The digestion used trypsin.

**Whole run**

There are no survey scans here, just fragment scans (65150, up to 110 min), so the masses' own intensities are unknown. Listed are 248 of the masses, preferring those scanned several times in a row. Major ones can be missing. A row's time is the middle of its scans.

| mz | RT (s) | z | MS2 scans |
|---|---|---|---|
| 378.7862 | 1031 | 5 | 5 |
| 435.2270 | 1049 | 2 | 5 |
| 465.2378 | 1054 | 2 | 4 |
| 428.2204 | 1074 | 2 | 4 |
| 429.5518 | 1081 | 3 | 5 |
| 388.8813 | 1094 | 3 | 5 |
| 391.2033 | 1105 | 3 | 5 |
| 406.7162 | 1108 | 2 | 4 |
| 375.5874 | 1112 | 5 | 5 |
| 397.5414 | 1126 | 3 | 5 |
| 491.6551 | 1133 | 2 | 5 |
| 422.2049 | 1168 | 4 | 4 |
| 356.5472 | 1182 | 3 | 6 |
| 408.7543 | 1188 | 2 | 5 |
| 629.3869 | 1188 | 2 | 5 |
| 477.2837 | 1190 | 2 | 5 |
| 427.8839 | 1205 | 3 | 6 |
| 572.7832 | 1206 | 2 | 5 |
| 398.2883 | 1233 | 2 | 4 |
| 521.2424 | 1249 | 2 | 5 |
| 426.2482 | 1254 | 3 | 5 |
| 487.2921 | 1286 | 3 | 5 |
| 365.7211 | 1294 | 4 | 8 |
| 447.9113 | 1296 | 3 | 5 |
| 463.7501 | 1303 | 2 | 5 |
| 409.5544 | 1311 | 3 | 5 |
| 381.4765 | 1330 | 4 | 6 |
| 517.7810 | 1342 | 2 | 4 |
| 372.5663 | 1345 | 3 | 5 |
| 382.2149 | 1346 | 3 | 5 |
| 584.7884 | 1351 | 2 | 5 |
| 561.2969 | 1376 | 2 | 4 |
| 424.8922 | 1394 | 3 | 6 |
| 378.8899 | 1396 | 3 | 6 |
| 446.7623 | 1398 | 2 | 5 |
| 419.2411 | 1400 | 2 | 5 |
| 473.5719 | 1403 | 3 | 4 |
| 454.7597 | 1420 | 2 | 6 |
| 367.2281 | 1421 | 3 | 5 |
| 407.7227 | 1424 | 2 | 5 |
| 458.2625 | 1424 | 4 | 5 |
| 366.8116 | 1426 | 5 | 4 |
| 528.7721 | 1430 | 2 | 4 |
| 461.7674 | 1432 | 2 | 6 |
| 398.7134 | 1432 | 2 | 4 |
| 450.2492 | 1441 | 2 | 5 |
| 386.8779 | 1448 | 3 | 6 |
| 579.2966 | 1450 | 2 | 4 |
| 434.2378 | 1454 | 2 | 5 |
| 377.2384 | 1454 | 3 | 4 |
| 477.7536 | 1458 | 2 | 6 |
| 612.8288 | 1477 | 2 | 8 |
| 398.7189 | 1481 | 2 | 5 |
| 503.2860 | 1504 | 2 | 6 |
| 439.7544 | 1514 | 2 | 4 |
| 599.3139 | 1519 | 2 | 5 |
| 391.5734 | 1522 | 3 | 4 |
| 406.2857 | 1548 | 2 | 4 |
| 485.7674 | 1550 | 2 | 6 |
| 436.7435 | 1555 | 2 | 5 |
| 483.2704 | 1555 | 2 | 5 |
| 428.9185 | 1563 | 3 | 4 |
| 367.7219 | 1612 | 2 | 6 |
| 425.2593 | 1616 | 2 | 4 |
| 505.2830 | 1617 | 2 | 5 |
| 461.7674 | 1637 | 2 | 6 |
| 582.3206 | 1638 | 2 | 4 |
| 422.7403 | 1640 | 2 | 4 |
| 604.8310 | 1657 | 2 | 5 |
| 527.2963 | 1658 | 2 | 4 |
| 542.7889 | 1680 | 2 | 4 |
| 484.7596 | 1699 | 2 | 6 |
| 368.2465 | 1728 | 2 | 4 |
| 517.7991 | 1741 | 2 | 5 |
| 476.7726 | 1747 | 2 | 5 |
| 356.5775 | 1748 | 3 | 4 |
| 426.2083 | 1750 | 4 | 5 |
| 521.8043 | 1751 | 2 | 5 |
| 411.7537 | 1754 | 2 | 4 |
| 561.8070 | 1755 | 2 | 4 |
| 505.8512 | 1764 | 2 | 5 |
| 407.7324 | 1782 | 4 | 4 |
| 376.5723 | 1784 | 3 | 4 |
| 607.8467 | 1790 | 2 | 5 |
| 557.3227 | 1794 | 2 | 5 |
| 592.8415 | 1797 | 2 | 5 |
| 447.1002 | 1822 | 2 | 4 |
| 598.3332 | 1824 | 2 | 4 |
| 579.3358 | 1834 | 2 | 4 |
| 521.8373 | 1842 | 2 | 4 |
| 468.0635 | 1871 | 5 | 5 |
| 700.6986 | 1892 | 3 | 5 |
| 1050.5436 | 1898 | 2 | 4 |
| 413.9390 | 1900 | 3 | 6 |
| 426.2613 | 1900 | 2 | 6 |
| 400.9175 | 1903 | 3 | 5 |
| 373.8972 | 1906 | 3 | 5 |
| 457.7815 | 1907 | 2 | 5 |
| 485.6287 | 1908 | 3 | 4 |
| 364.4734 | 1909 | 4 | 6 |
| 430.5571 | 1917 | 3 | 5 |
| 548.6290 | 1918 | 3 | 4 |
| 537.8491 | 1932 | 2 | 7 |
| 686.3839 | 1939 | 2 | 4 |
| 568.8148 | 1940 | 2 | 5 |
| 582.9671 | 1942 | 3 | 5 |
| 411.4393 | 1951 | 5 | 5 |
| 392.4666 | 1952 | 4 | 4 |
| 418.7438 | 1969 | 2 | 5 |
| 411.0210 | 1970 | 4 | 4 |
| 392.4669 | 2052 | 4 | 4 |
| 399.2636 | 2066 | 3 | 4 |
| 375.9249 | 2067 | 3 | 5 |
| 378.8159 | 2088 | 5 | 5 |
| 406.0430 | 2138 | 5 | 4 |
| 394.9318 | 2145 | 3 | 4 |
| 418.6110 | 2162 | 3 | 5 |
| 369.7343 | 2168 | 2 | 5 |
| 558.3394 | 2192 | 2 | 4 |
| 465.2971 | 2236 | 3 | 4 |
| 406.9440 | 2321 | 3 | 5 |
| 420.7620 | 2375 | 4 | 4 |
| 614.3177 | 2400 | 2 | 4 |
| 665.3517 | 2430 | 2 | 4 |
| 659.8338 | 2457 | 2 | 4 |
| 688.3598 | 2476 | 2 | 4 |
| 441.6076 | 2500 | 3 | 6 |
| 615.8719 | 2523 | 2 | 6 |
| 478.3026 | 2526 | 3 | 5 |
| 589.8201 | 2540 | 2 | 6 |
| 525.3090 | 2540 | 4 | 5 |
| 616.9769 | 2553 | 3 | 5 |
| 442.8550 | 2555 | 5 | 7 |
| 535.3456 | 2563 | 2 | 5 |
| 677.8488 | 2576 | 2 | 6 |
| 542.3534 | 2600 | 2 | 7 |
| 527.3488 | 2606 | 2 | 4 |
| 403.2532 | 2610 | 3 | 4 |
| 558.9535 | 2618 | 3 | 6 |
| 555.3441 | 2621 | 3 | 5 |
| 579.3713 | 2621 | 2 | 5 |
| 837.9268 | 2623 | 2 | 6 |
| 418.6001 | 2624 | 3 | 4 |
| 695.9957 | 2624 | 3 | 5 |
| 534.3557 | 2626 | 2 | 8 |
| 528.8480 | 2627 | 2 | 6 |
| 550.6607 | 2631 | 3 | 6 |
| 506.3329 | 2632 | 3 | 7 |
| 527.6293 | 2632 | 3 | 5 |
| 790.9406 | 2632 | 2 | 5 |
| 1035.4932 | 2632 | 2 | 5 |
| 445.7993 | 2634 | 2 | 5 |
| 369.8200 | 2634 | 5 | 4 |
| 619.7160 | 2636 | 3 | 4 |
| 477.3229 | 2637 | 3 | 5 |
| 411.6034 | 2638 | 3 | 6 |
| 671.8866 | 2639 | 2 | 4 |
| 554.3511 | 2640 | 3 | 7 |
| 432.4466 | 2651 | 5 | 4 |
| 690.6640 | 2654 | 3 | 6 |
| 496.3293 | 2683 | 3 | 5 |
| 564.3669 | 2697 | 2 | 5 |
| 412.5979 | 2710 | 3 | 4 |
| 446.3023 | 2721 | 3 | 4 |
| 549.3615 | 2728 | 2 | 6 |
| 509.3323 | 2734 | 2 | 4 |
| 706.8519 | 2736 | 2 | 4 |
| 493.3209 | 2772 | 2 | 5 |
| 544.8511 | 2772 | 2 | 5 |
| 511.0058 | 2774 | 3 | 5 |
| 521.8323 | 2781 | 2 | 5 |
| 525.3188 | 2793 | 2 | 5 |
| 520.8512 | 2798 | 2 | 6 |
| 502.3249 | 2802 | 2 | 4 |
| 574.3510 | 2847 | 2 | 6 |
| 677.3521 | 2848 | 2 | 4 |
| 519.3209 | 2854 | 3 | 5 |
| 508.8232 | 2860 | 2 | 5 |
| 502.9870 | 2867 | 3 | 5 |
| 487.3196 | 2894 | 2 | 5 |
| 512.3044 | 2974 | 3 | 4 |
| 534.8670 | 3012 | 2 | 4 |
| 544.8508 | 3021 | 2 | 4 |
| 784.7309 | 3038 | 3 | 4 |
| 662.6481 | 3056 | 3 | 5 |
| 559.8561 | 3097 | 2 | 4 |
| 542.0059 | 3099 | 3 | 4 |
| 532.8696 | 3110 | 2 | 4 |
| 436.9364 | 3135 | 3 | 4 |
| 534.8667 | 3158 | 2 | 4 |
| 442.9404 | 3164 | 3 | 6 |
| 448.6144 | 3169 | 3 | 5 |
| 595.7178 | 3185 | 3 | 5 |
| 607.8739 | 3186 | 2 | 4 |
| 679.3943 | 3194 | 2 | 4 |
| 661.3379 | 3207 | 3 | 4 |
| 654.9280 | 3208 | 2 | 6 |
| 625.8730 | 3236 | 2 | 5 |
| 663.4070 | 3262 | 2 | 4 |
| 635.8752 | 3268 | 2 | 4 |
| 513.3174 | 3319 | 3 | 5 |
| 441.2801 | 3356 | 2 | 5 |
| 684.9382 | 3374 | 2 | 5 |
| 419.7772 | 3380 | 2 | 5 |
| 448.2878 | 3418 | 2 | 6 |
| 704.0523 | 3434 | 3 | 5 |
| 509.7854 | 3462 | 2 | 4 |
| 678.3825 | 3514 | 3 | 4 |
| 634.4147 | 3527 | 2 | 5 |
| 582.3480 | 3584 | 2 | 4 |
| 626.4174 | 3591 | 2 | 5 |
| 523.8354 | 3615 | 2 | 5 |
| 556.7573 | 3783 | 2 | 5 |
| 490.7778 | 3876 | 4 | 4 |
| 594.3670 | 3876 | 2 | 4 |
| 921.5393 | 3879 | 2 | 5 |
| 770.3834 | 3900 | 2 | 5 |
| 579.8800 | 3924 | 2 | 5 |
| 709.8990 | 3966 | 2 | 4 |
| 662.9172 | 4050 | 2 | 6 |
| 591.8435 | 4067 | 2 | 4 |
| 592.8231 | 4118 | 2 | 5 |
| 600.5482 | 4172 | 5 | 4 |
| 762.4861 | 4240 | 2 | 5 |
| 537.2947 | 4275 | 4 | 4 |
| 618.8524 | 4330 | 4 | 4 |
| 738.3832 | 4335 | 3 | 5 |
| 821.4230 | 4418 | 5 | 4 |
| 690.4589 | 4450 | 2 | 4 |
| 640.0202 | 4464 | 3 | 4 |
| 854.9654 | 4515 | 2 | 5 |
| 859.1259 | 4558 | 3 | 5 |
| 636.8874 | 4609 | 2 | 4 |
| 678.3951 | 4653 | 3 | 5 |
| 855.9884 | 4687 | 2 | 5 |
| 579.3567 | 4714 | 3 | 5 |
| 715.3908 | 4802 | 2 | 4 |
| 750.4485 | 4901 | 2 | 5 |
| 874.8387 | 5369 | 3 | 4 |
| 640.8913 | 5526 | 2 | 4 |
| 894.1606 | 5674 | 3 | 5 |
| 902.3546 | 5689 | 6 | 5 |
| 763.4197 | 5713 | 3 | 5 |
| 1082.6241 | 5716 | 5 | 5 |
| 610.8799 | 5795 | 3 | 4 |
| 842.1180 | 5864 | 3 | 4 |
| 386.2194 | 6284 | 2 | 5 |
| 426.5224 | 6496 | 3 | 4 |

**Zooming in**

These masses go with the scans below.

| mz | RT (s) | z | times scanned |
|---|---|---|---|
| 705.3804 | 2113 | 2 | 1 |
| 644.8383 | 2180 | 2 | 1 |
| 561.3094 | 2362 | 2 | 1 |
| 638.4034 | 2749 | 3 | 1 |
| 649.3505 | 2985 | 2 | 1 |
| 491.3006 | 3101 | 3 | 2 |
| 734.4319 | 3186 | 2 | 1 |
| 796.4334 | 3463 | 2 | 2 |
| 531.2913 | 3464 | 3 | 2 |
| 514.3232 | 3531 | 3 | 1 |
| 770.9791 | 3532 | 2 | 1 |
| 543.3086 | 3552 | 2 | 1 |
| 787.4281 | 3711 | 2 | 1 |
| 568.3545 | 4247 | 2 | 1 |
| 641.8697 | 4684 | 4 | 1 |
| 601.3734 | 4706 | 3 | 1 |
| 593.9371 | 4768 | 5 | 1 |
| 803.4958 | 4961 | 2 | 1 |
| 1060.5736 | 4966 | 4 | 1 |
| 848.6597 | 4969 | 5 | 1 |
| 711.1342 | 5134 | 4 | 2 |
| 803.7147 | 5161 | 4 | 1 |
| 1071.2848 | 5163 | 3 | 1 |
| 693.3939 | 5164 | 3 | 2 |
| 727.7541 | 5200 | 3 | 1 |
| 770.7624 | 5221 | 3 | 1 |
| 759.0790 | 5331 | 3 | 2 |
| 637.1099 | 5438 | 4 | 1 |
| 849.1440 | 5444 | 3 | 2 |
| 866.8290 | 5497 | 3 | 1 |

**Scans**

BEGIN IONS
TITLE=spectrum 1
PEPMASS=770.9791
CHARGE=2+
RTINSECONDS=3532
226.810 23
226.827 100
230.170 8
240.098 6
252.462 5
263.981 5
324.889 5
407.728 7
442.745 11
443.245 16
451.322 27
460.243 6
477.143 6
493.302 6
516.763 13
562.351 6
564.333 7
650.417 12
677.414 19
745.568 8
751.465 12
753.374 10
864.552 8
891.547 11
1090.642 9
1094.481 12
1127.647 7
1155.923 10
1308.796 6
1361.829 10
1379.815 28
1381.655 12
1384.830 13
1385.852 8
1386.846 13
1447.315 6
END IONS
First choice: (+304.21)-TSALLTAQK(+304.21)
Certainty: 0.99
Fragment assignments: 451.322 [y_1] | 562.351 [y_2-NH3] | 564.333 [b_3] | 650.417 [y_3] | 677.414 [b_4] | 751.465 [y_4] | 864.552 [y_5] | 891.547 [b_6] | 1090.642 [b_8]

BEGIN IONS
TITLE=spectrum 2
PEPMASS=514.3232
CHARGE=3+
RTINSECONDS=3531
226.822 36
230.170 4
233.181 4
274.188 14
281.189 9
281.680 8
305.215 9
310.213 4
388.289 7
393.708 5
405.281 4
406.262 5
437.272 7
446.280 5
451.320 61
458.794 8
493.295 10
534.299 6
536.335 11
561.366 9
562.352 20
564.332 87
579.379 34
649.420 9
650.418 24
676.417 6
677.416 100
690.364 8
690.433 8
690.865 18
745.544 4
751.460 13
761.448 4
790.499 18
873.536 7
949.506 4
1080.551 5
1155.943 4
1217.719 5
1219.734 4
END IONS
Same neutral mass as scan 1, at another charge and at about the same time. Shared peaks include scan 1's b_3, b_4, y_1, y_3 and y_4.
First choice: (+304.21)-TSALLTAQK(+304.21)
Certainty: 0.99
Fragment assignments: 281.680 [y_2-NH3++] | 305.215 [intact tag] | 406.262 [b_1] | 451.320 [y_1] | 493.295 [b_2] | 536.335 [a_3] | 561.366 [y_2-H2O] | 562.352 [y_2-NH3] | 564.332 [b_3] | 579.379 [y_2] | 649.420 [a_4] | 650.418 [y_3] | 677.416 [b_4] | 751.460 [y_4] | 790.499 [b_5] | 873.536 [b_6-H2O]

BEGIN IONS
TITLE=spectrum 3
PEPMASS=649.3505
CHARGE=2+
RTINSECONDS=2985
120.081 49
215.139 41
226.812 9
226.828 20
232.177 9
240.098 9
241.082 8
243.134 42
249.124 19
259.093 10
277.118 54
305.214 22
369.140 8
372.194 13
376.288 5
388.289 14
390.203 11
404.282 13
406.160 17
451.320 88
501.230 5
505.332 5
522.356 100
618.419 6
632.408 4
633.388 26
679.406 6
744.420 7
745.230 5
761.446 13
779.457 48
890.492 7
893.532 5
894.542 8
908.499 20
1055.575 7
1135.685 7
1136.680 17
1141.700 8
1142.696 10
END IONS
First choice: ELFEEQAK(+304.21)
Certainty: 0.99
Fragment assignments: 120.081 [F immonium] | 215.139 [a_2] | 241.082 [int. EE-H2O] | 243.134 [b_2] | 249.124 [int. FE-CO] | 259.093 [int. EE] | 277.118 [int. FE] | 305.214 [intact tag] | 372.194 [b_3-H2O] | 390.203 [b_3] | 406.160 [int. FEE] | 451.320 [y_1] | 501.230 [b_4-H2O] | 505.332 [y_2-NH3] | 522.356 [y_2] | 632.408 [y_3-H2O] | 633.388 [y_3-NH3] | 761.446 [y_4-H2O] | 779.457 [y_4] | 890.492 [y_5-H2O] | 908.499 [y_5] | 1055.575 [y_6]

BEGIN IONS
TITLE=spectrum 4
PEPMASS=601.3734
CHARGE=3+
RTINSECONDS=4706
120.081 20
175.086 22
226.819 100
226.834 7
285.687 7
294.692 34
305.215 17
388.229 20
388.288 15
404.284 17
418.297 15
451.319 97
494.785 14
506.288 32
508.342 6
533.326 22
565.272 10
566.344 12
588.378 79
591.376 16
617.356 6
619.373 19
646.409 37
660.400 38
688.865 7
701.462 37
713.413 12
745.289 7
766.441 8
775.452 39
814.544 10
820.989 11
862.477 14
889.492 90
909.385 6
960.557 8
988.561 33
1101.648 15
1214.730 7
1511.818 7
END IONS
First choice: (+304.21)-VELENVLLHK(+304.21)
Certainty: 0.99
Fragment assignments: 294.692 [y_2++] | 305.215 [intact tag] | 404.284 [b_1] | 451.319 [y_1] | 533.326 [b_2] | 588.378 [y_2] | 646.409 [b_3] | 701.462 [y_3] | 775.452 [b_4] | 814.544 [y_4] | 889.492 [b_5] | 988.561 [b_6] | 1101.648 [b_7] | 1214.730 [b_8]

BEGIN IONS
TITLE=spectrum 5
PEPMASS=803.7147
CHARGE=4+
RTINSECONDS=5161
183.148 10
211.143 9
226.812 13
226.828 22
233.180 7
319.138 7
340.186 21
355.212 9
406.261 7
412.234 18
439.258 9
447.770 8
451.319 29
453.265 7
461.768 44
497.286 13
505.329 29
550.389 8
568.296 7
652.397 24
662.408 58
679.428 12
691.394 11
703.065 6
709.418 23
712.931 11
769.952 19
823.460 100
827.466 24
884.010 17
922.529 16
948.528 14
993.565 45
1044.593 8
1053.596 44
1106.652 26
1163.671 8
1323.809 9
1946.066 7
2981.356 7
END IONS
First choice: (+304.21)-TVFGNVALPLELDNTPK(+304.21)DEVK(+304.21)
Certainty: 0.99
Fragment assignments: 183.148 [int. LP-CO] | 211.143 [int. LP] | 319.138 [int. FGN] | 340.186 [int. PLE] | 406.261 [b_1] | 451.319 [y_1] | 505.329 [b_2] | 550.389 [y_2] | 568.296 [int. PLELD] | 652.397 [b_3] | 662.408 [y_6++] | 679.428 [y_3] | 709.418 [b_4] | 712.931 [y_7++] | 769.952 [y_8++] | 823.460 [b_5] | 827.466 [y_9++] | 884.010 [y_10++] | 922.529 [b_6] | 948.528 [y_11++] | 993.565 [b_7] | 1044.593 [y_13-H2O++] | 1053.596 [y_13++] | 1106.652 [b_8] | 1323.809 [y_6]

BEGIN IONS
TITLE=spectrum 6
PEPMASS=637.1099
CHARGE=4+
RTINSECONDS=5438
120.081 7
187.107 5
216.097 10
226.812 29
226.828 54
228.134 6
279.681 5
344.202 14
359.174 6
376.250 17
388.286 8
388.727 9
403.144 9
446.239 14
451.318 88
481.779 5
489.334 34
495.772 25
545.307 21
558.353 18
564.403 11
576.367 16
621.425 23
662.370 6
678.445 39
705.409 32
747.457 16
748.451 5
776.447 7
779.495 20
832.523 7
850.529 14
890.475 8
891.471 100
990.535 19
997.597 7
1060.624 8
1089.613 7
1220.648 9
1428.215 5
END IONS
First choice: (+304.21)-AISEADVVMLNTFATGGLK(+304.21)
Certainty: 0.99
Fragment assignments: 120.081 [F immonium] | 216.097 [int. NT] | 228.134 [int. LN] | 344.202 [int. VML] | 359.174 [int. MLN] | 376.250 [b_1] | 403.144 [int. SEAD] | 451.318 [y_1] | 489.334 [b_2] | 558.353 [b_3-H2O] | 564.403 [y_2] | 576.367 [b_3] | 621.425 [y_3] | 678.445 [y_4] | 705.409 [b_4] | 748.451 [a_5] | 776.447 [b_5] | 779.495 [y_5] | 832.523 [y_6-H2O] | 850.529 [y_6] | 891.471 [b_6] | 990.535 [b_7] | 997.597 [y_7] | 1089.613 [b_8] | 1220.648 [b_9]

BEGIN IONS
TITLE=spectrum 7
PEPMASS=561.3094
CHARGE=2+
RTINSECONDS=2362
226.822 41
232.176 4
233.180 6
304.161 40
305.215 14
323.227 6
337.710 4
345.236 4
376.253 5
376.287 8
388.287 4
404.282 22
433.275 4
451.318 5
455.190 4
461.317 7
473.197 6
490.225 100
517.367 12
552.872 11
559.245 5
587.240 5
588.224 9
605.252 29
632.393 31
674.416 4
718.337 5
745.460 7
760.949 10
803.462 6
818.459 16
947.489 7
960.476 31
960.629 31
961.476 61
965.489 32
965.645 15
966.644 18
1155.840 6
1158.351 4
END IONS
First choice: (+304.21)-VIN(+0.98)GEER
Certainty: 0.99
Fragment assignments: 304.161 [y_2] | 305.215 [intact tag] | 376.287 [a_1] | 404.282 [b_1] | 473.197 [y_4-NH3] | 490.225 [y_4] | 517.367 [b_2] | 587.240 [y_5-H2O] | 588.224 [y_5-NH3] | 605.252 [y_5] | 632.393 [b_3] | 718.337 [y_6] | 818.459 [b_5]

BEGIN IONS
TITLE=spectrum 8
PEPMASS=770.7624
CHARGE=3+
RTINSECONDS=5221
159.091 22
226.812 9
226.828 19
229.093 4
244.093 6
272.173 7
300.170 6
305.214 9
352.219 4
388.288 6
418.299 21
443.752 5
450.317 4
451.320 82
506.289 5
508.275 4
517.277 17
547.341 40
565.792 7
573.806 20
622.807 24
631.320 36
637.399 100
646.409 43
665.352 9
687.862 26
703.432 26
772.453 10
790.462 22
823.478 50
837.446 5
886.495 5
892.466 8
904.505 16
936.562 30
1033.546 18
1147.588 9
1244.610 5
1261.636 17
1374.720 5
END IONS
First choice: (+304.21)-LEVGSNENNILWWK(+304.21)
Certainty: 0.99
Fragment assignments: 159.091 [W immonium] | 229.093 [int. NN] | 244.093 [int. NE] | 272.173 [int. LW-CO] | 300.170 [int. LW] | 305.214 [intact tag] | 418.299 [b_1] | 451.320 [y_1] | 547.341 [b_2] | 637.399 [y_2] | 646.409 [b_3] | 703.432 [b_4] | 772.453 [b_5-H2O] | 790.462 [b_5] | 823.478 [y_3] | 886.495 [b_6-H2O] | 904.505 [b_6] | 936.562 [y_4] | 1033.546 [b_7] | 1147.588 [b_8] | 1244.610 [b_9-NH3] | 1261.636 [b_9] | 1374.720 [b_10]

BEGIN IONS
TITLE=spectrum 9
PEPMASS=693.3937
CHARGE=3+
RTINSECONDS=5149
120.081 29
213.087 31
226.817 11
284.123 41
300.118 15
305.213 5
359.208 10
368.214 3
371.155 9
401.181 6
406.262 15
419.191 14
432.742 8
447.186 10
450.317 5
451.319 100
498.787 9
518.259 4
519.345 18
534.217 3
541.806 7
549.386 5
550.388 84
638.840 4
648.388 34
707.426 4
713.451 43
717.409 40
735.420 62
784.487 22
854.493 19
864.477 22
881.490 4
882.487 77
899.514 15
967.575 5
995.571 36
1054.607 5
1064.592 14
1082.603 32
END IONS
First choice: (+304.21)-TIESFLSPDAYVK(+304.21)
Certainty: 0.99
Fragment assignments: 120.081 [F immonium] | 213.087 [int. PD] | 284.123 [int. PDA] | 300.118 [int. SPD] | 305.213 [intact tag] | 371.155 [int. SPDA] | 406.262 [b_1] | 447.186 [int. PDAY] | 451.319 [y_1] | 498.787 [y_6++] | 519.345 [b_2] | 550.388 [y_2] | 648.388 [b_3] | 707.426 [a_4] | 713.451 [y_3] | 717.409 [b_4-H2O] | 735.420 [b_4] | 784.487 [y_4] | 854.493 [a_5] | 864.477 [b_5-H2O] | 882.487 [b_5] | 899.514 [y_5] | 967.575 [a_6] | 995.571 [b_6] | 1054.607 [a_7] | 1064.592 [b_7-H2O] | 1082.603 [b_7]

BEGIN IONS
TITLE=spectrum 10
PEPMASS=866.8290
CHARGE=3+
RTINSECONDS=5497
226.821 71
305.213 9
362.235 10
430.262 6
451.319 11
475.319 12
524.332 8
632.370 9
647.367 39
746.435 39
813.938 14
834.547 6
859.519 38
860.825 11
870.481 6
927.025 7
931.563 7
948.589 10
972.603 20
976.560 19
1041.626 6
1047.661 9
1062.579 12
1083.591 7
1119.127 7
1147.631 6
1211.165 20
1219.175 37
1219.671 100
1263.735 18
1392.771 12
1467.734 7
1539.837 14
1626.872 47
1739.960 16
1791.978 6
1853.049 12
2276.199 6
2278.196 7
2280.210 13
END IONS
First choice: (+304.21)-GLGDVLISFESEVNNIRK(+304.21)
Certainty: 0.99
Fragment assignments: 305.213 [intact tag] | 362.235 [b_1] | 451.319 [y_1] | 475.319 [b_2] | 524.332 [y_6++] | 632.370 [y_8++] | 647.367 [b_4] | 746.435 [b_5] | 813.938 [y_11++] | 834.547 [y_4] | 859.519 [b_6] | 860.825 [parent-H2O+++] | 870.481 [y_12++] | 927.025 [y_13++] | 931.563 [y_5-NH3] | 948.589 [y_5] | 972.603 [b_7] | 976.560 [y_14++] | 1041.626 [b_8-H2O] | 1047.661 [y_6] | 1062.579 [y_16++] | 1119.127 [y_17++] | 1263.735 [y_8] | 1392.771 [y_9] | 1539.837 [y_10] | 1626.872 [y_11] | 1739.960 [y_12] | 1853.049 [y_13]

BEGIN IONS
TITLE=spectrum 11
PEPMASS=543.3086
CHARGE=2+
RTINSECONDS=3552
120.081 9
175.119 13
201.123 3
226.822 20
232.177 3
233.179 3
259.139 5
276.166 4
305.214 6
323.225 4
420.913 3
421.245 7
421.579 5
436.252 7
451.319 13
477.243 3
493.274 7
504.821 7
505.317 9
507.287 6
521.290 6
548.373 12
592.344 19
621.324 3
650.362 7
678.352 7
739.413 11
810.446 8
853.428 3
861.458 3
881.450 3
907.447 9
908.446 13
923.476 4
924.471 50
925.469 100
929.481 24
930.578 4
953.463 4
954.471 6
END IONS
First choice: (+304.21)-MGVFATR
Certainty: 0.99
Fragment assignments: 120.081 [F immonium] | 175.119 [y_1] | 259.139 [y_2-NH3] | 276.166 [y_2] | 305.214 [intact tag] | 436.252 [b_1] | 477.243 [y_4-NH3] | 493.274 [b_2] | 592.344 [b_3] | 650.362 [y_6] | 739.413 [b_4] | 810.446 [b_5]

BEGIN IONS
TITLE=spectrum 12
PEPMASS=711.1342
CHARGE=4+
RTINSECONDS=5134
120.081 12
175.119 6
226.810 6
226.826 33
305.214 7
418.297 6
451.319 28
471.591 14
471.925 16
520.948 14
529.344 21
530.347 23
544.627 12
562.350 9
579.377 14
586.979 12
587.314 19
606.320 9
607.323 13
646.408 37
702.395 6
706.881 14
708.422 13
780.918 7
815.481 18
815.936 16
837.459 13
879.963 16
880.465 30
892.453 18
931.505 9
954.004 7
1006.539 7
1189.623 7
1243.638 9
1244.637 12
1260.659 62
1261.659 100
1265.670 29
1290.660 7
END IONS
First choice: (+304.21)-LLDPNRFHDFAQFVEEQK(+304.21)
Certainty: 0.99
Fragment assignments: 120.081 [F immonium] | 305.214 [intact tag] | 418.297 [b_1] | 451.319 [y_1] | 471.591 [b_9+++] | 471.925 [b_9+++ isotope] | 562.350 [y_2-NH3] | 579.377 [y_2] | 586.979 [b_12+++] | 587.314 [b_12+++ isotope] | 646.408 [b_3] | 706.881 [b_9++] | 708.422 [y_3] | 815.936 [b_11++] | 837.459 [y_4] | 879.963 [b_12++] | 880.465 [b_12++ isotope] | 1265.670 [y_8-NH3]

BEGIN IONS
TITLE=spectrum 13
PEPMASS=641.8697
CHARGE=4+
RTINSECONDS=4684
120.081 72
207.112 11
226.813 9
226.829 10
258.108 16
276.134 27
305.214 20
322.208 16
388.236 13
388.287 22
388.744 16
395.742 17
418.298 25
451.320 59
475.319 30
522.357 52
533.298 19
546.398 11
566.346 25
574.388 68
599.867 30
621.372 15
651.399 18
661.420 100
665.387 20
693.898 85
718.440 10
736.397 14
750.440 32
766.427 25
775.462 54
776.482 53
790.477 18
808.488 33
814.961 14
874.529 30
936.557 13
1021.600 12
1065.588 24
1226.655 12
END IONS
First choice: (+304.21)-IGVSFQELGMK(+304.21)DEAK(+304.21)
Certainty: 0.99
Fragment assignments: 120.081 [F immonium] | 258.108 [int. QE] | 276.134 [int. FQ] | 305.214 [intact tag] | 418.298 [b_1] | 451.320 [y_1] | 475.319 [b_2] | 522.357 [y_2] | 546.398 [a_3] | 574.388 [b_3] | 599.867 [y_5++] | 621.372 [int. GMK(+304.21)] | 651.399 [y_3] | 661.420 [b_4] | 665.387 [y_6++] | 693.898 [y_7++] | 736.397 [int. GMK(+304.21)D] | 750.440 [y_8++] | 766.427 [y_4] | 790.477 [b_5-H2O] | 808.488 [b_5] | 814.961 [y_9++] | 1065.588 [b_7]

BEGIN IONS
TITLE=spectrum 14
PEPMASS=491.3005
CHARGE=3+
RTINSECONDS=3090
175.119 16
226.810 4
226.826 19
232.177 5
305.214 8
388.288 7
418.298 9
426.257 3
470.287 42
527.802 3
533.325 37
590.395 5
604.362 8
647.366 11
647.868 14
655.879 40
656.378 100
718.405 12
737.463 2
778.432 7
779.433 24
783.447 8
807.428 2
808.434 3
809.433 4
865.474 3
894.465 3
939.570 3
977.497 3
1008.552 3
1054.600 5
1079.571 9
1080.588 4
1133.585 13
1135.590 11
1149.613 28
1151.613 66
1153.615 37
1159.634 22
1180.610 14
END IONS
First choice: (+304.21)-IDANFK(+304.21)R
Certainty: 0.99
Fragment assignments: 175.119 [y_1] | 305.214 [intact tag] | 418.298 [b_1] | 426.257 [y_4-NH3++] | 470.287 [y_5++] | 527.802 [y_6++] | 533.325 [b_2] | 590.395 [y_2-NH3] | 604.362 [b_3] | 718.405 [b_4] | 737.463 [y_3-NH3] | 865.474 [b_5] | 939.570 [y_5] | 1054.600 [y_6]

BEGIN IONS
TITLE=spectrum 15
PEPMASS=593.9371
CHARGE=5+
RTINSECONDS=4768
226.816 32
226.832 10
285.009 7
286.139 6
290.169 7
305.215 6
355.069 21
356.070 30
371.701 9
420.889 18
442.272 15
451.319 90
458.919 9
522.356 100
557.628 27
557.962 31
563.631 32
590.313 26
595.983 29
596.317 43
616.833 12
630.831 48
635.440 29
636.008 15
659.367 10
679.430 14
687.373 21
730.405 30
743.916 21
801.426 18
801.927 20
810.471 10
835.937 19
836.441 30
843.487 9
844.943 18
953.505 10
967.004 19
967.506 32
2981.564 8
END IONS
First choice: (+304.21)-HHYGPQVHIIDSPFLN(+0.98)GLLAK(+304.21)
Certainty: 0.85
Other contenders: other (0.15)
Fragment assignments: 286.139 [int. LN(+0.98)G] | 290.169 [b_2++] | 305.215 [intact tag] | 371.701 [b_3++] | 420.889 [b_8+++] | 442.272 [b_1] | 451.319 [y_1] | 522.356 [y_2] | 563.631 [b_12+++] | 595.983 [b_13+++] | 596.317 [b_13+++ isotope] | 630.831 [b_8++] | 635.440 [y_3] | 687.373 [b_9++] | 743.916 [b_10++] | 801.426 [b_11++] | 801.927 [b_11++ isotope] | 835.937 [b_12-H2O++] | 836.441 [b_12-H2O++ isotope] | 844.943 [b_12++] | 967.004 [b_14++] | 967.506 [b_14++ isotope]

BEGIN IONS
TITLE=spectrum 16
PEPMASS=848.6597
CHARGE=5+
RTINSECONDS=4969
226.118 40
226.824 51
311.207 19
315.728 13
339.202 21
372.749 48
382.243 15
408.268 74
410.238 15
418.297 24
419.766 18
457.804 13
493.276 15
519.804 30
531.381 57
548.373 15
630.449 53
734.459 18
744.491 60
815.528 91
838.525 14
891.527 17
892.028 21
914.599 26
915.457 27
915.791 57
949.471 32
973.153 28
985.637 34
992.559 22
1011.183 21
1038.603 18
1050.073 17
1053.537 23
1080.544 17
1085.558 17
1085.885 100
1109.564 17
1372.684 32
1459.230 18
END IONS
First choice: (+304.21)-ILVNAVAPGAIATPMNGMDDSDVK(+304.21)PDAEPSIPLRR
Certainty: 0.90
Fragment assignments: 226.118 [int. APG] | 339.202 [int. AVAP] | 410.238 [int. PGAIA] | 418.297 [b_1] | 419.766 [y_7++] | 519.804 [y_9++] | 531.381 [b_2] | 630.449 [b_3] | 744.491 [b_4] | 815.528 [b_5] | 838.525 [y_7] | 891.527 [y_13++] | 892.028 [y_13++ isotope] | 914.599 [b_6] | 915.457 [y_22+++] | 915.791 [y_22+++ isotope] | 985.637 [b_7] | 992.559 [y_15++] | 1038.603 [y_9] | 1050.073 [y_16++] | 1085.558 [y_28+++] | 1372.684 [y_22++]

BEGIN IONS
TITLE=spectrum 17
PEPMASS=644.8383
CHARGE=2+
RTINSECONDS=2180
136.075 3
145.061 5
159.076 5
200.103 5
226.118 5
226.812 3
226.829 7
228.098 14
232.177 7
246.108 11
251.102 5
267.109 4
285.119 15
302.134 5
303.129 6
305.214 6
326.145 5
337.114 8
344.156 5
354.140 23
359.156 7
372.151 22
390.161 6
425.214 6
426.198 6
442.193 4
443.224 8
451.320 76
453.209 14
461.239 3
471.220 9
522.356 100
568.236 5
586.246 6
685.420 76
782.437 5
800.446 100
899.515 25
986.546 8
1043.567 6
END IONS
First choice: SGTGSVDYAK(+304.21)
Certainty: 0.99
Fragment assignments: 136.075 [Y immonium] | 145.061 [b_2] | 159.076 [int. GT] | 228.098 [b_3-H2O] | 246.108 [b_3] | 285.119 [b_4-H2O] | 302.134 [int. SVD] | 303.129 [b_4] | 305.214 [intact tag] | 359.156 [int. GSVD] | 372.151 [b_5-H2O] | 390.161 [b_5] | 451.320 [y_1] | 471.220 [b_6-H2O] | 522.356 [y_2] | 586.246 [b_7-H2O] | 685.420 [y_3] | 782.437 [y_4-H2O] | 800.446 [y_4] | 899.515 [y_5] | 986.546 [y_6] | 1043.567 [y_7]

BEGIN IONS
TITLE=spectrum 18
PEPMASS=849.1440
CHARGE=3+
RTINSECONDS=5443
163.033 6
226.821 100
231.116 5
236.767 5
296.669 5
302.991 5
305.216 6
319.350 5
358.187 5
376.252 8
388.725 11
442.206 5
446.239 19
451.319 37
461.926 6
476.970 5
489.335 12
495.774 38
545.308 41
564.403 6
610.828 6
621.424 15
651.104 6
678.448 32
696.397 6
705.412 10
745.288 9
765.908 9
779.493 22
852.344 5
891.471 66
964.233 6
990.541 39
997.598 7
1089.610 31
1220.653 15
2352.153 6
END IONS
Same neutral mass as scan 6, in a different charge state and at about the same time. The peaks in common include scan 6's b_8, b_9, y_1, y_2, y_3, y_4, y_5 and y_7.
First choice: (+304.21)-AISEADVVMLNTFATGGLK(+304.21)
Certainty: 0.99
Fragment assignments: 231.116 [int. VM] | 305.216 [intact tag] | 376.252 [b_1] | 451.319 [y_1] | 489.335 [b_2] | 564.403 [y_2] | 621.424 [y_3] | 678.448 [y_4] | 705.412 [b_4] | 779.493 [y_5] | 891.471 [b_6] | 990.541 [b_7] | 997.598 [y_7] | 1089.610 [b_8] | 1220.653 [b_9]

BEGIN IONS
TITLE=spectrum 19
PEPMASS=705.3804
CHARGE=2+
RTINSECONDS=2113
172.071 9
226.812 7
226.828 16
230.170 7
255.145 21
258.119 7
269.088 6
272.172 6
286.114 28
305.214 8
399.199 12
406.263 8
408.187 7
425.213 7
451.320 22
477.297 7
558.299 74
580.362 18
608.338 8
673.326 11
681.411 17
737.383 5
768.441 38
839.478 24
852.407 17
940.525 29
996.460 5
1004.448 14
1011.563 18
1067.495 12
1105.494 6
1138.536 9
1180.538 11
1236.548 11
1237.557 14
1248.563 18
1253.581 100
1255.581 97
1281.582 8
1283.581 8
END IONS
First choice: NGNLATASTEK(+304.21)
Certainty: 0.99
Fragment assignments: 172.071 [b_2] | 258.119 [a_3] | 269.088 [b_3-NH3] | 286.114 [b_3] | 305.214 [intact tag] | 399.199 [b_4] | 451.320 [y_1] | 580.362 [y_2] | 681.411 [y_3] | 768.441 [y_4] | 839.478 [y_5] | 940.525 [y_6] | 1011.563 [y_7]

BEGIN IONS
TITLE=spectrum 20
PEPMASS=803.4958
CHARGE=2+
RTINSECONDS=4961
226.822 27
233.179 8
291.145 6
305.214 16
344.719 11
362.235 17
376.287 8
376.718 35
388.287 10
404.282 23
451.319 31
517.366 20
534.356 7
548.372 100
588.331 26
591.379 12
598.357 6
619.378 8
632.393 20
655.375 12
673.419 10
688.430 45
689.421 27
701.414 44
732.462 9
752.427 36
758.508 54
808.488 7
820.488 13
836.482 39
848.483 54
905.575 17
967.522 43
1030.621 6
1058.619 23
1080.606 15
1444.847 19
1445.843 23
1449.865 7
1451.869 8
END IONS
First choice: (+304.21)-GPELFPLPK(+304.21)
Certainty: 0.99
Fragment assignments: 305.214 [intact tag] | 362.235 [b_1] | 451.319 [y_1] | 548.372 [y_2] | 588.331 [b_3] | 673.419 [a_4] | 701.414 [b_4] | 758.508 [y_4] | 820.488 [a_5] | 848.483 [b_5] | 905.575 [y_5] | 1030.621 [a_7] | 1058.619 [b_7]

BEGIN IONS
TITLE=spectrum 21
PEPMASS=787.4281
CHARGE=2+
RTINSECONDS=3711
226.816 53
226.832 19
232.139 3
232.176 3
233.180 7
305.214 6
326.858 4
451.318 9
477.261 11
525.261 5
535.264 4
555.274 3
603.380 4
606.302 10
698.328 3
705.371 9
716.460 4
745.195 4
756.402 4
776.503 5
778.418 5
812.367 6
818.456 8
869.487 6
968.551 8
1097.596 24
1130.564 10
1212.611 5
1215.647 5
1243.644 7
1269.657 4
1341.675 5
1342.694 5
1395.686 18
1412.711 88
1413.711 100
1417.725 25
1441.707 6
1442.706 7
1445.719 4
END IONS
First choice: (+304.21)-GDEVLTN(-17.03)GGLVGR
Certainty: 0.70
Other contenders: other (0.30)
Fragment assignments: 232.139 [y_2] | 305.214 [intact tag] | 477.261 [b_2] | 606.302 [b_3] | 705.371 [b_4] | 756.402 [y_8] | 778.418 [parent-H2O++] | 818.456 [b_5] | 869.487 [y_9] | 968.551 [y_10] | 1097.596 [y_11] | 1130.564 [b_9] | 1212.611 [y_12] | 1215.647 [a_10] | 1243.644 [b_10] | 1342.694 [b_11]

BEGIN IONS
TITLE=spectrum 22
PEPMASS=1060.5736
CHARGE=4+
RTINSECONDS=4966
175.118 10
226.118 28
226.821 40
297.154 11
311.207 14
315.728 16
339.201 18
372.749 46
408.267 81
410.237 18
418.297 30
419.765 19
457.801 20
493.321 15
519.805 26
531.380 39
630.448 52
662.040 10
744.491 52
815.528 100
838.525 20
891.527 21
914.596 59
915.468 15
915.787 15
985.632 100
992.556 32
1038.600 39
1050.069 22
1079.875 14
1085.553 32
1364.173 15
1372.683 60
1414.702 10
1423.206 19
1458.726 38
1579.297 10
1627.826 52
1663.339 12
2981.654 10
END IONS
Same neutral mass as scan 16, at another charge and at about the same time. Recurring here: that scan's y_7++, y_9, y_9++, y_13++, y_15++, y_16++, y_22++ and y_28+++.
First choice: (+304.21)-ILVNAVAPGAIATPMNGMDDSDVK(+304.21)PDAEPSIPLRR
Certainty: 0.99
Fragment assignments: 175.118 [y_1] | 226.118 [int. APG] | 297.154 [int. APGA] | 339.201 [int. AVAP] | 410.237 [int. PGAIA] | 418.297 [b_1] | 419.765 [y_7++] | 519.805 [y_9++] | 531.380 [b_2] | 630.448 [b_3] | 662.040 [y_15+++] | 744.491 [b_4] | 815.528 [b_5] | 838.525 [y_7] | 891.527 [y_13++] | 914.596 [b_6] | 985.632 [b_7] | 992.556 [y_15++] | 1038.600 [y_9] | 1050.069 [y_16++] | 1085.553 [y_28+++] | 1364.173 [y_22-NH3++] | 1372.683 [y_22++] | 1414.702 [y_23-NH3++] | 1423.206 [y_23++] | 1458.726 [y_24++] | 1579.297 [y_27++] | 1627.826 [y_28++] | 1663.339 [y_29++]

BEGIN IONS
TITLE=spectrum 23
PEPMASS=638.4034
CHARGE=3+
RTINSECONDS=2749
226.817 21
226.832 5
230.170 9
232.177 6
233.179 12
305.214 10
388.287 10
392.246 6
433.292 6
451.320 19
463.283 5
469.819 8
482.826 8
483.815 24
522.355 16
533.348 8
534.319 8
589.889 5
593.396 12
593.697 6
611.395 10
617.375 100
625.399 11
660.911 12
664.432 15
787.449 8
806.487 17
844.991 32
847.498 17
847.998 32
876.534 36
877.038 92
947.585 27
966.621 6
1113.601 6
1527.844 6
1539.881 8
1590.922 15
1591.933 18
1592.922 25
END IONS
First choice: (+304.21)-SAAK(+304.21)PSVAAAK(+304.21)
Certainty: 0.99
Fragment assignments: 305.214 [intact tag] | 392.246 [b_1] | 451.320 [y_1] | 463.283 [b_2] | 483.815 [b_4++] | 522.355 [y_2] | 534.319 [b_3] | 593.396 [y_3] | 660.911 [b_8++] | 664.432 [y_4] | 947.585 [y_7] | 966.621 [b_4]

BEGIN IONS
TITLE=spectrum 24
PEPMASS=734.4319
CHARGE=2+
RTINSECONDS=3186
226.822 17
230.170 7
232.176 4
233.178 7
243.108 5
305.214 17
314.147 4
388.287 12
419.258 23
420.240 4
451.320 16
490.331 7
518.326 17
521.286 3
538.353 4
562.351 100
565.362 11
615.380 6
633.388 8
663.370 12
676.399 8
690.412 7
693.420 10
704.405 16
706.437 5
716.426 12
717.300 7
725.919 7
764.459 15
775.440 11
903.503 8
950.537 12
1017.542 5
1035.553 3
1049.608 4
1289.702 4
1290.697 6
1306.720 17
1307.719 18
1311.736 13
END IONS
First choice: (+304.21)-NVWAQNK(+304.21)
Certainty: 0.99
Fragment assignments: 305.214 [intact tag] | 314.147 [int. AQN] | 419.258 [b_1] | 451.320 [y_1] | 490.331 [a_2] | 518.326 [b_2] | 565.362 [y_2] | 693.420 [y_3] | 704.405 [b_3] | 725.919 [parent-NH3++] | 764.459 [y_4] | 775.440 [b_4] | 903.503 [b_5] | 950.537 [y_5] | 1017.542 [b_6] | 1049.608 [y_6]

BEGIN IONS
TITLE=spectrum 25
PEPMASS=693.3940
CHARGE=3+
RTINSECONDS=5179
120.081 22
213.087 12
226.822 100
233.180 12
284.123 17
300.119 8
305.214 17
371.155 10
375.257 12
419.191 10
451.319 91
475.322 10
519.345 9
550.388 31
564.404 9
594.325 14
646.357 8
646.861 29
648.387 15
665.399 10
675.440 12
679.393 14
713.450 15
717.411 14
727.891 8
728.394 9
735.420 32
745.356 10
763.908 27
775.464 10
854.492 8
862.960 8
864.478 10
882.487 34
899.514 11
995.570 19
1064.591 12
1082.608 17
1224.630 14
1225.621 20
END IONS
The same precursor as scan 9. Shared peaks include that scan's b_4, b_5, b_6, b_7, y_1, y_2, y_3 and y_5.
First choice: (+304.21)-TIESFLSPDAYVK(+304.21)
Certainty: 0.99
Fragment assignments: 120.081 [F immonium] | 213.087 [int. PD] | 284.123 [int. PDA] | 300.119 [int. SPD] | 305.214 [intact tag] | 371.155 [int. SPDA] | 451.319 [y_1] | 519.345 [b_2] | 550.388 [y_2] | 648.387 [b_3] | 713.450 [y_3] | 717.411 [b_4-H2O] | 735.420 [b_4] | 854.492 [a_5] | 864.478 [b_5-H2O] | 882.487 [b_5] | 899.514 [y_5] | 995.570 [b_6] | 1064.591 [b_7-H2O] | 1082.608 [b_7]

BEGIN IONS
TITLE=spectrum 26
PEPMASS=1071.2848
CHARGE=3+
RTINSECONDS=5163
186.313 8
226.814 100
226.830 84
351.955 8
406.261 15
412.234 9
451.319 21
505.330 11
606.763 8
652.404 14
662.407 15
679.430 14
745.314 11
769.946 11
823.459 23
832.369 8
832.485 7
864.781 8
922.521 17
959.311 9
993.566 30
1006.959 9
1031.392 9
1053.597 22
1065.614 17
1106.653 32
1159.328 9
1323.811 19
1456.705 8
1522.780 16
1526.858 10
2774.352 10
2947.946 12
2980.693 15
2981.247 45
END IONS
The same neutral mass as scan 5, in a different charge state and at about the same time. Recurring here: scan 5's b_7, b_8, y_1, y_3, y_6, y_6++, y_8++ and y_13++.
First choice: (+304.21)-TVFGNVALPLELDNTPK(+304.21)DEVK(+304.21)
Certainty: 0.99
Fragment assignments: 406.261 [b_1] | 451.319 [y_1] | 505.330 [b_2] | 652.404 [b_3] | 662.407 [y_6++] | 679.430 [y_3] | 769.946 [y_8++] | 823.459 [b_5] | 922.521 [b_6] | 993.566 [b_7] | 1053.597 [y_13++] | 1065.614 [parent-NH3+++] | 1106.653 [b_8] | 1323.811 [y_6]

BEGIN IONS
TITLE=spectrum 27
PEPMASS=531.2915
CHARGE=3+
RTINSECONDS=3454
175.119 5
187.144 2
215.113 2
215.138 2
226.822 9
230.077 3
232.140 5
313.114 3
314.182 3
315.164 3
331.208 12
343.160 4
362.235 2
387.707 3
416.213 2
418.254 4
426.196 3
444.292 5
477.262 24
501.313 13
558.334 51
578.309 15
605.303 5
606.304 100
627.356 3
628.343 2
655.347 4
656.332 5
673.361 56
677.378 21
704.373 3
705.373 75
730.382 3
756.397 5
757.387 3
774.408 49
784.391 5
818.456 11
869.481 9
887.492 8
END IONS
First choice: (+304.21)-GDEVLTN(+0.98)GGLVGR
Certainty: 0.99
Fragment assignments: 175.119 [y_1] | 187.144 [int. LT-CO] | 215.113 [y_2-NH3] | 215.138 [int. LT] | 230.077 [int. N(+0.98)GG] | 232.140 [y_2] | 314.182 [y_3-NH3] | 331.208 [y_3] | 343.160 [int. N(+0.98)GGL] | 362.235 [b_1] | 387.707 [y_8++] | 444.292 [y_4] | 477.262 [b_2] | 501.313 [y_5] | 558.334 [y_6] | 578.309 [a_3] | 606.304 [b_3] | 656.332 [y_7-NH3] | 673.361 [y_7] | 677.378 [a_4] | 705.373 [b_4] | 756.397 [y_8-H2O] | 757.387 [y_8-NH3] | 774.408 [y_8] | 818.456 [b_5] | 869.481 [y_9-H2O] | 887.492 [y_9]

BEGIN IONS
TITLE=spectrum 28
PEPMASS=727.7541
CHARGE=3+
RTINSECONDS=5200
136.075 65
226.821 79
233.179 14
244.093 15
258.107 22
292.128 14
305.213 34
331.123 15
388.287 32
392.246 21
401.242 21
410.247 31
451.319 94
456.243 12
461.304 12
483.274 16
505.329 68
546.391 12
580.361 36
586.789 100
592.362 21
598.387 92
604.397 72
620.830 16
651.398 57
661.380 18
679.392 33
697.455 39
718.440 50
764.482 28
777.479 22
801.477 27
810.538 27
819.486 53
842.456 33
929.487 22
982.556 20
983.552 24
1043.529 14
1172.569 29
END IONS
First choice: (+304.21)-SLSSYSNEVVLVFK(+304.21) selected as M+1
Certainty: 0.99
Fragment assignments: 136.075 [Y immonium] | 244.093 [int. NE] | 305.213 [intact tag] | 331.123 [int. SNE] | 392.246 [b_1] | 451.319 [y_1] | 505.329 [b_2] | 592.362 [b_3] | 598.387 [y_2] | 651.398 [a_4] | 661.380 [b_4-H2O] | 679.392 [b_4] | 697.455 [y_3] | 810.538 [y_4] | 842.456 [b_5] | 929.487 [b_6] | 1043.529 [b_7] | 1172.569 [b_8]

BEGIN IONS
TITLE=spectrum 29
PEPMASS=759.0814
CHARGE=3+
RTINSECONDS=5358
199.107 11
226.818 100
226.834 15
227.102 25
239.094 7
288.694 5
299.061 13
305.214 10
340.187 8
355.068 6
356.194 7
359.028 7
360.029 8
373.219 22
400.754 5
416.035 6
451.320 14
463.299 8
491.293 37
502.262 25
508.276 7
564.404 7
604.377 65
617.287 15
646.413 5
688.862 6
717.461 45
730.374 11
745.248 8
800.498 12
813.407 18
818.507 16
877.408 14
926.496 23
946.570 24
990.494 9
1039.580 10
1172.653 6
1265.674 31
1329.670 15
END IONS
First choice: (+304.21)-WLLTQPEILM(+15.99)LDEPTR
Certainty: 0.99
Fragment assignments: 199.107 [int. PT] | 227.102 [int. PE] | 305.214 [intact tag] | 340.187 [int. PEI] | 356.194 [y_3-NH3] | 373.219 [y_3] | 463.299 [a_1] | 491.293 [b_1] | 502.262 [y_4] | 604.377 [b_2] | 617.287 [y_5] | 717.461 [b_3] | 730.374 [y_6] | 800.498 [b_4-H2O] | 813.407 [y_7-CH4SO] | 818.507 [b_4] | 877.408 [y_7] | 926.496 [y_8-CH4SO] | 946.570 [b_5] | 990.494 [y_8] | 1039.580 [y_9-CH4SO] | 1172.653 [b_7] | 1265.674 [y_11-CH4SO] | 1329.670 [y_11]

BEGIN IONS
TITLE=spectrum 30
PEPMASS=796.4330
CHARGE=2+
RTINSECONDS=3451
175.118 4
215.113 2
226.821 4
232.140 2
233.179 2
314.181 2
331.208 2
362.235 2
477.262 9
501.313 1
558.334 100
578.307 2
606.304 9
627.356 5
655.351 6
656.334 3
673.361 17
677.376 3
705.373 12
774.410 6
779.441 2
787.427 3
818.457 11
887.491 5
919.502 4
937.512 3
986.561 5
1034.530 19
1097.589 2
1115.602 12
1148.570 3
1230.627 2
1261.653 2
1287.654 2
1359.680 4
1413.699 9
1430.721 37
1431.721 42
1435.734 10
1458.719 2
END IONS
The same neutral mass as scan 27, at another charge and at about the same time. The peaks in common include scan 27's y_1, y_2, y_3, y_5, y_6, y_7, y_8 and y_9.
First choice: (+304.21)-GDEVLTN(+0.98)GGLVGR
Certainty: 0.99
Fragment assignments: 175.118 [y_1] | 215.113 [y_2-NH3] | 232.140 [y_2] | 314.181 [y_3-NH3] | 331.208 [y_3] | 362.235 [b_1] | 477.262 [b_2] | 501.313 [y_5] | 558.334 [y_6] | 578.307 [a_3] | 606.304 [b_3] | 656.334 [y_7-NH3] | 673.361 [y_7] | 677.376 [a_4] | 705.373 [b_4] | 774.410 [y_8] | 787.427 [parent-H2O++] | 818.457 [b_5] | 887.491 [y_9] | 919.502 [b_6] | 986.561 [y_10] | 1034.530 [b_7] | 1097.589 [y_11-H2O] | 1115.602 [y_11] | 1148.570 [b_9] | 1230.627 [y_12] | 1261.653 [b_10]

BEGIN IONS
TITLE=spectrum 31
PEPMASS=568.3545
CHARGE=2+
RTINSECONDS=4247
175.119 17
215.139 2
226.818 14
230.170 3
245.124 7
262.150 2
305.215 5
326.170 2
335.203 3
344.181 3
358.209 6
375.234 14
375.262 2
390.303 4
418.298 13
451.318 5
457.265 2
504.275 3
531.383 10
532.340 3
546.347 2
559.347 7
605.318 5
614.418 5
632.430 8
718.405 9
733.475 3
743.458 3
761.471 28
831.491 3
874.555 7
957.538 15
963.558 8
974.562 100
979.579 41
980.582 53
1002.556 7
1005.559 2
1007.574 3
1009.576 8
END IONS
First choice: (+304.21)-LLTELSR
Certainty: 0.98
Fragment assignments: 175.119 [y_1] | 245.124 [y_2-NH3] | 262.150 [y_2] | 305.215 [intact tag] | 326.170 [int. LTE-H2O] | 344.181 [int. LTE] | 358.209 [y_3-NH3] | 375.234 [y_3] | 390.303 [a_1] | 418.298 [b_1] | 457.265 [int. LTEL] | 504.275 [y_4] | 531.383 [b_2] | 559.347 [parent-H2O++] | 605.318 [y_5] | 614.418 [b_3-H2O] | 632.430 [b_3] | 718.405 [y_6] | 733.475 [a_4] | 743.458 [b_4-H2O] | 761.471 [b_4] | 874.555 [b_5]

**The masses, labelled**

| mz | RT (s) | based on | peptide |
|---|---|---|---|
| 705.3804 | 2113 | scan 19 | NGNLATASTEK(+304.21) |
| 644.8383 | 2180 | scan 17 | SGTGSVDYAK(+304.21) |
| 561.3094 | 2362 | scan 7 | (+304.21)-VIN(+0.98)GEER |
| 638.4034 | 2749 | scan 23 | (+304.21)-SAAK(+304.21)PSVAAAK(+304.21) |
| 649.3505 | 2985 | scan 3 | ELFEEQAK(+304.21) |
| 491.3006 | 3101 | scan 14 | (+304.21)-IDANFK(+304.21)R |
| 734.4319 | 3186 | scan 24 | (+304.21)-NVWAQNK(+304.21) |
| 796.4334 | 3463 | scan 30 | (+304.21)-GDEVLTN(+0.98)GGLVGR |
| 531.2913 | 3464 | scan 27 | (+304.21)-GDEVLTN(+0.98)GGLVGR |
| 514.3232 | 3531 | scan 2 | (+304.21)-TSALLTAQK(+304.21) |
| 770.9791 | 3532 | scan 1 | (+304.21)-TSALLTAQK(+304.21) |
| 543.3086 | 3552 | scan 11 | (+304.21)-MGVFATR |
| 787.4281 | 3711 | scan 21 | (+304.21)-GDEVLTN(-17.03)GGLVGR (uncertain) |
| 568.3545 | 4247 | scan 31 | (+304.21)-LLTELSR |
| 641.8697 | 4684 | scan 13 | (+304.21)-IGVSFQELGMK(+304.21)DEAK(+304.21) |
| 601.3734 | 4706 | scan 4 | (+304.21)-VELENVLLHK(+304.21) |
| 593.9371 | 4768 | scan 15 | (+304.21)-HHYGPQVHIIDSPFLN(+0.98)GLLAK(+304.21) |
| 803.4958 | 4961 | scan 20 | (+304.21)-GPELFPLPK(+304.21) |
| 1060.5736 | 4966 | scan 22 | (+304.21)-ILVNAVAPGAIATPMNGMDDSDVK(+304.21)PDAEPSIPLRR |
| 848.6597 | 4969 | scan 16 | (+304.21)-ILVNAVAPGAIATPMNGMDDSDVK(+304.21)PDAEPSIPLRR |
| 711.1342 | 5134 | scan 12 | (+304.21)-LLDPNRFHDFAQFVEEQK(+304.21) |
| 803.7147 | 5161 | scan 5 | (+304.21)-TVFGNVALPLELDNTPK(+304.21)DEVK(+304.21) |
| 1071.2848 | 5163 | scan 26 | (+304.21)-TVFGNVALPLELDNTPK(+304.21)DEVK(+304.21) |
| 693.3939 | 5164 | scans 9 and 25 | (+304.21)-TIESFLSPDAYVK(+304.21) |
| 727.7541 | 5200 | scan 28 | (+304.21)-SLSSYSNEVVLVFK(+304.21) selected as M+1 |
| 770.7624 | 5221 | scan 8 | (+304.21)-LEVGSNENNILWWK(+304.21) |
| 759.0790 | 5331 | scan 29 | (+304.21)-WLLTQPEILM(+15.99)LDEPTR |
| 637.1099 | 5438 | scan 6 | (+304.21)-AISEADVVMLNTFATGGLK(+304.21) |
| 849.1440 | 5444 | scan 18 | (+304.21)-AISEADVVMLNTFATGGLK(+304.21) |
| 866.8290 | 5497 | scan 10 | (+304.21)-GLGDVLISFESEVNNIRK(+304.21) |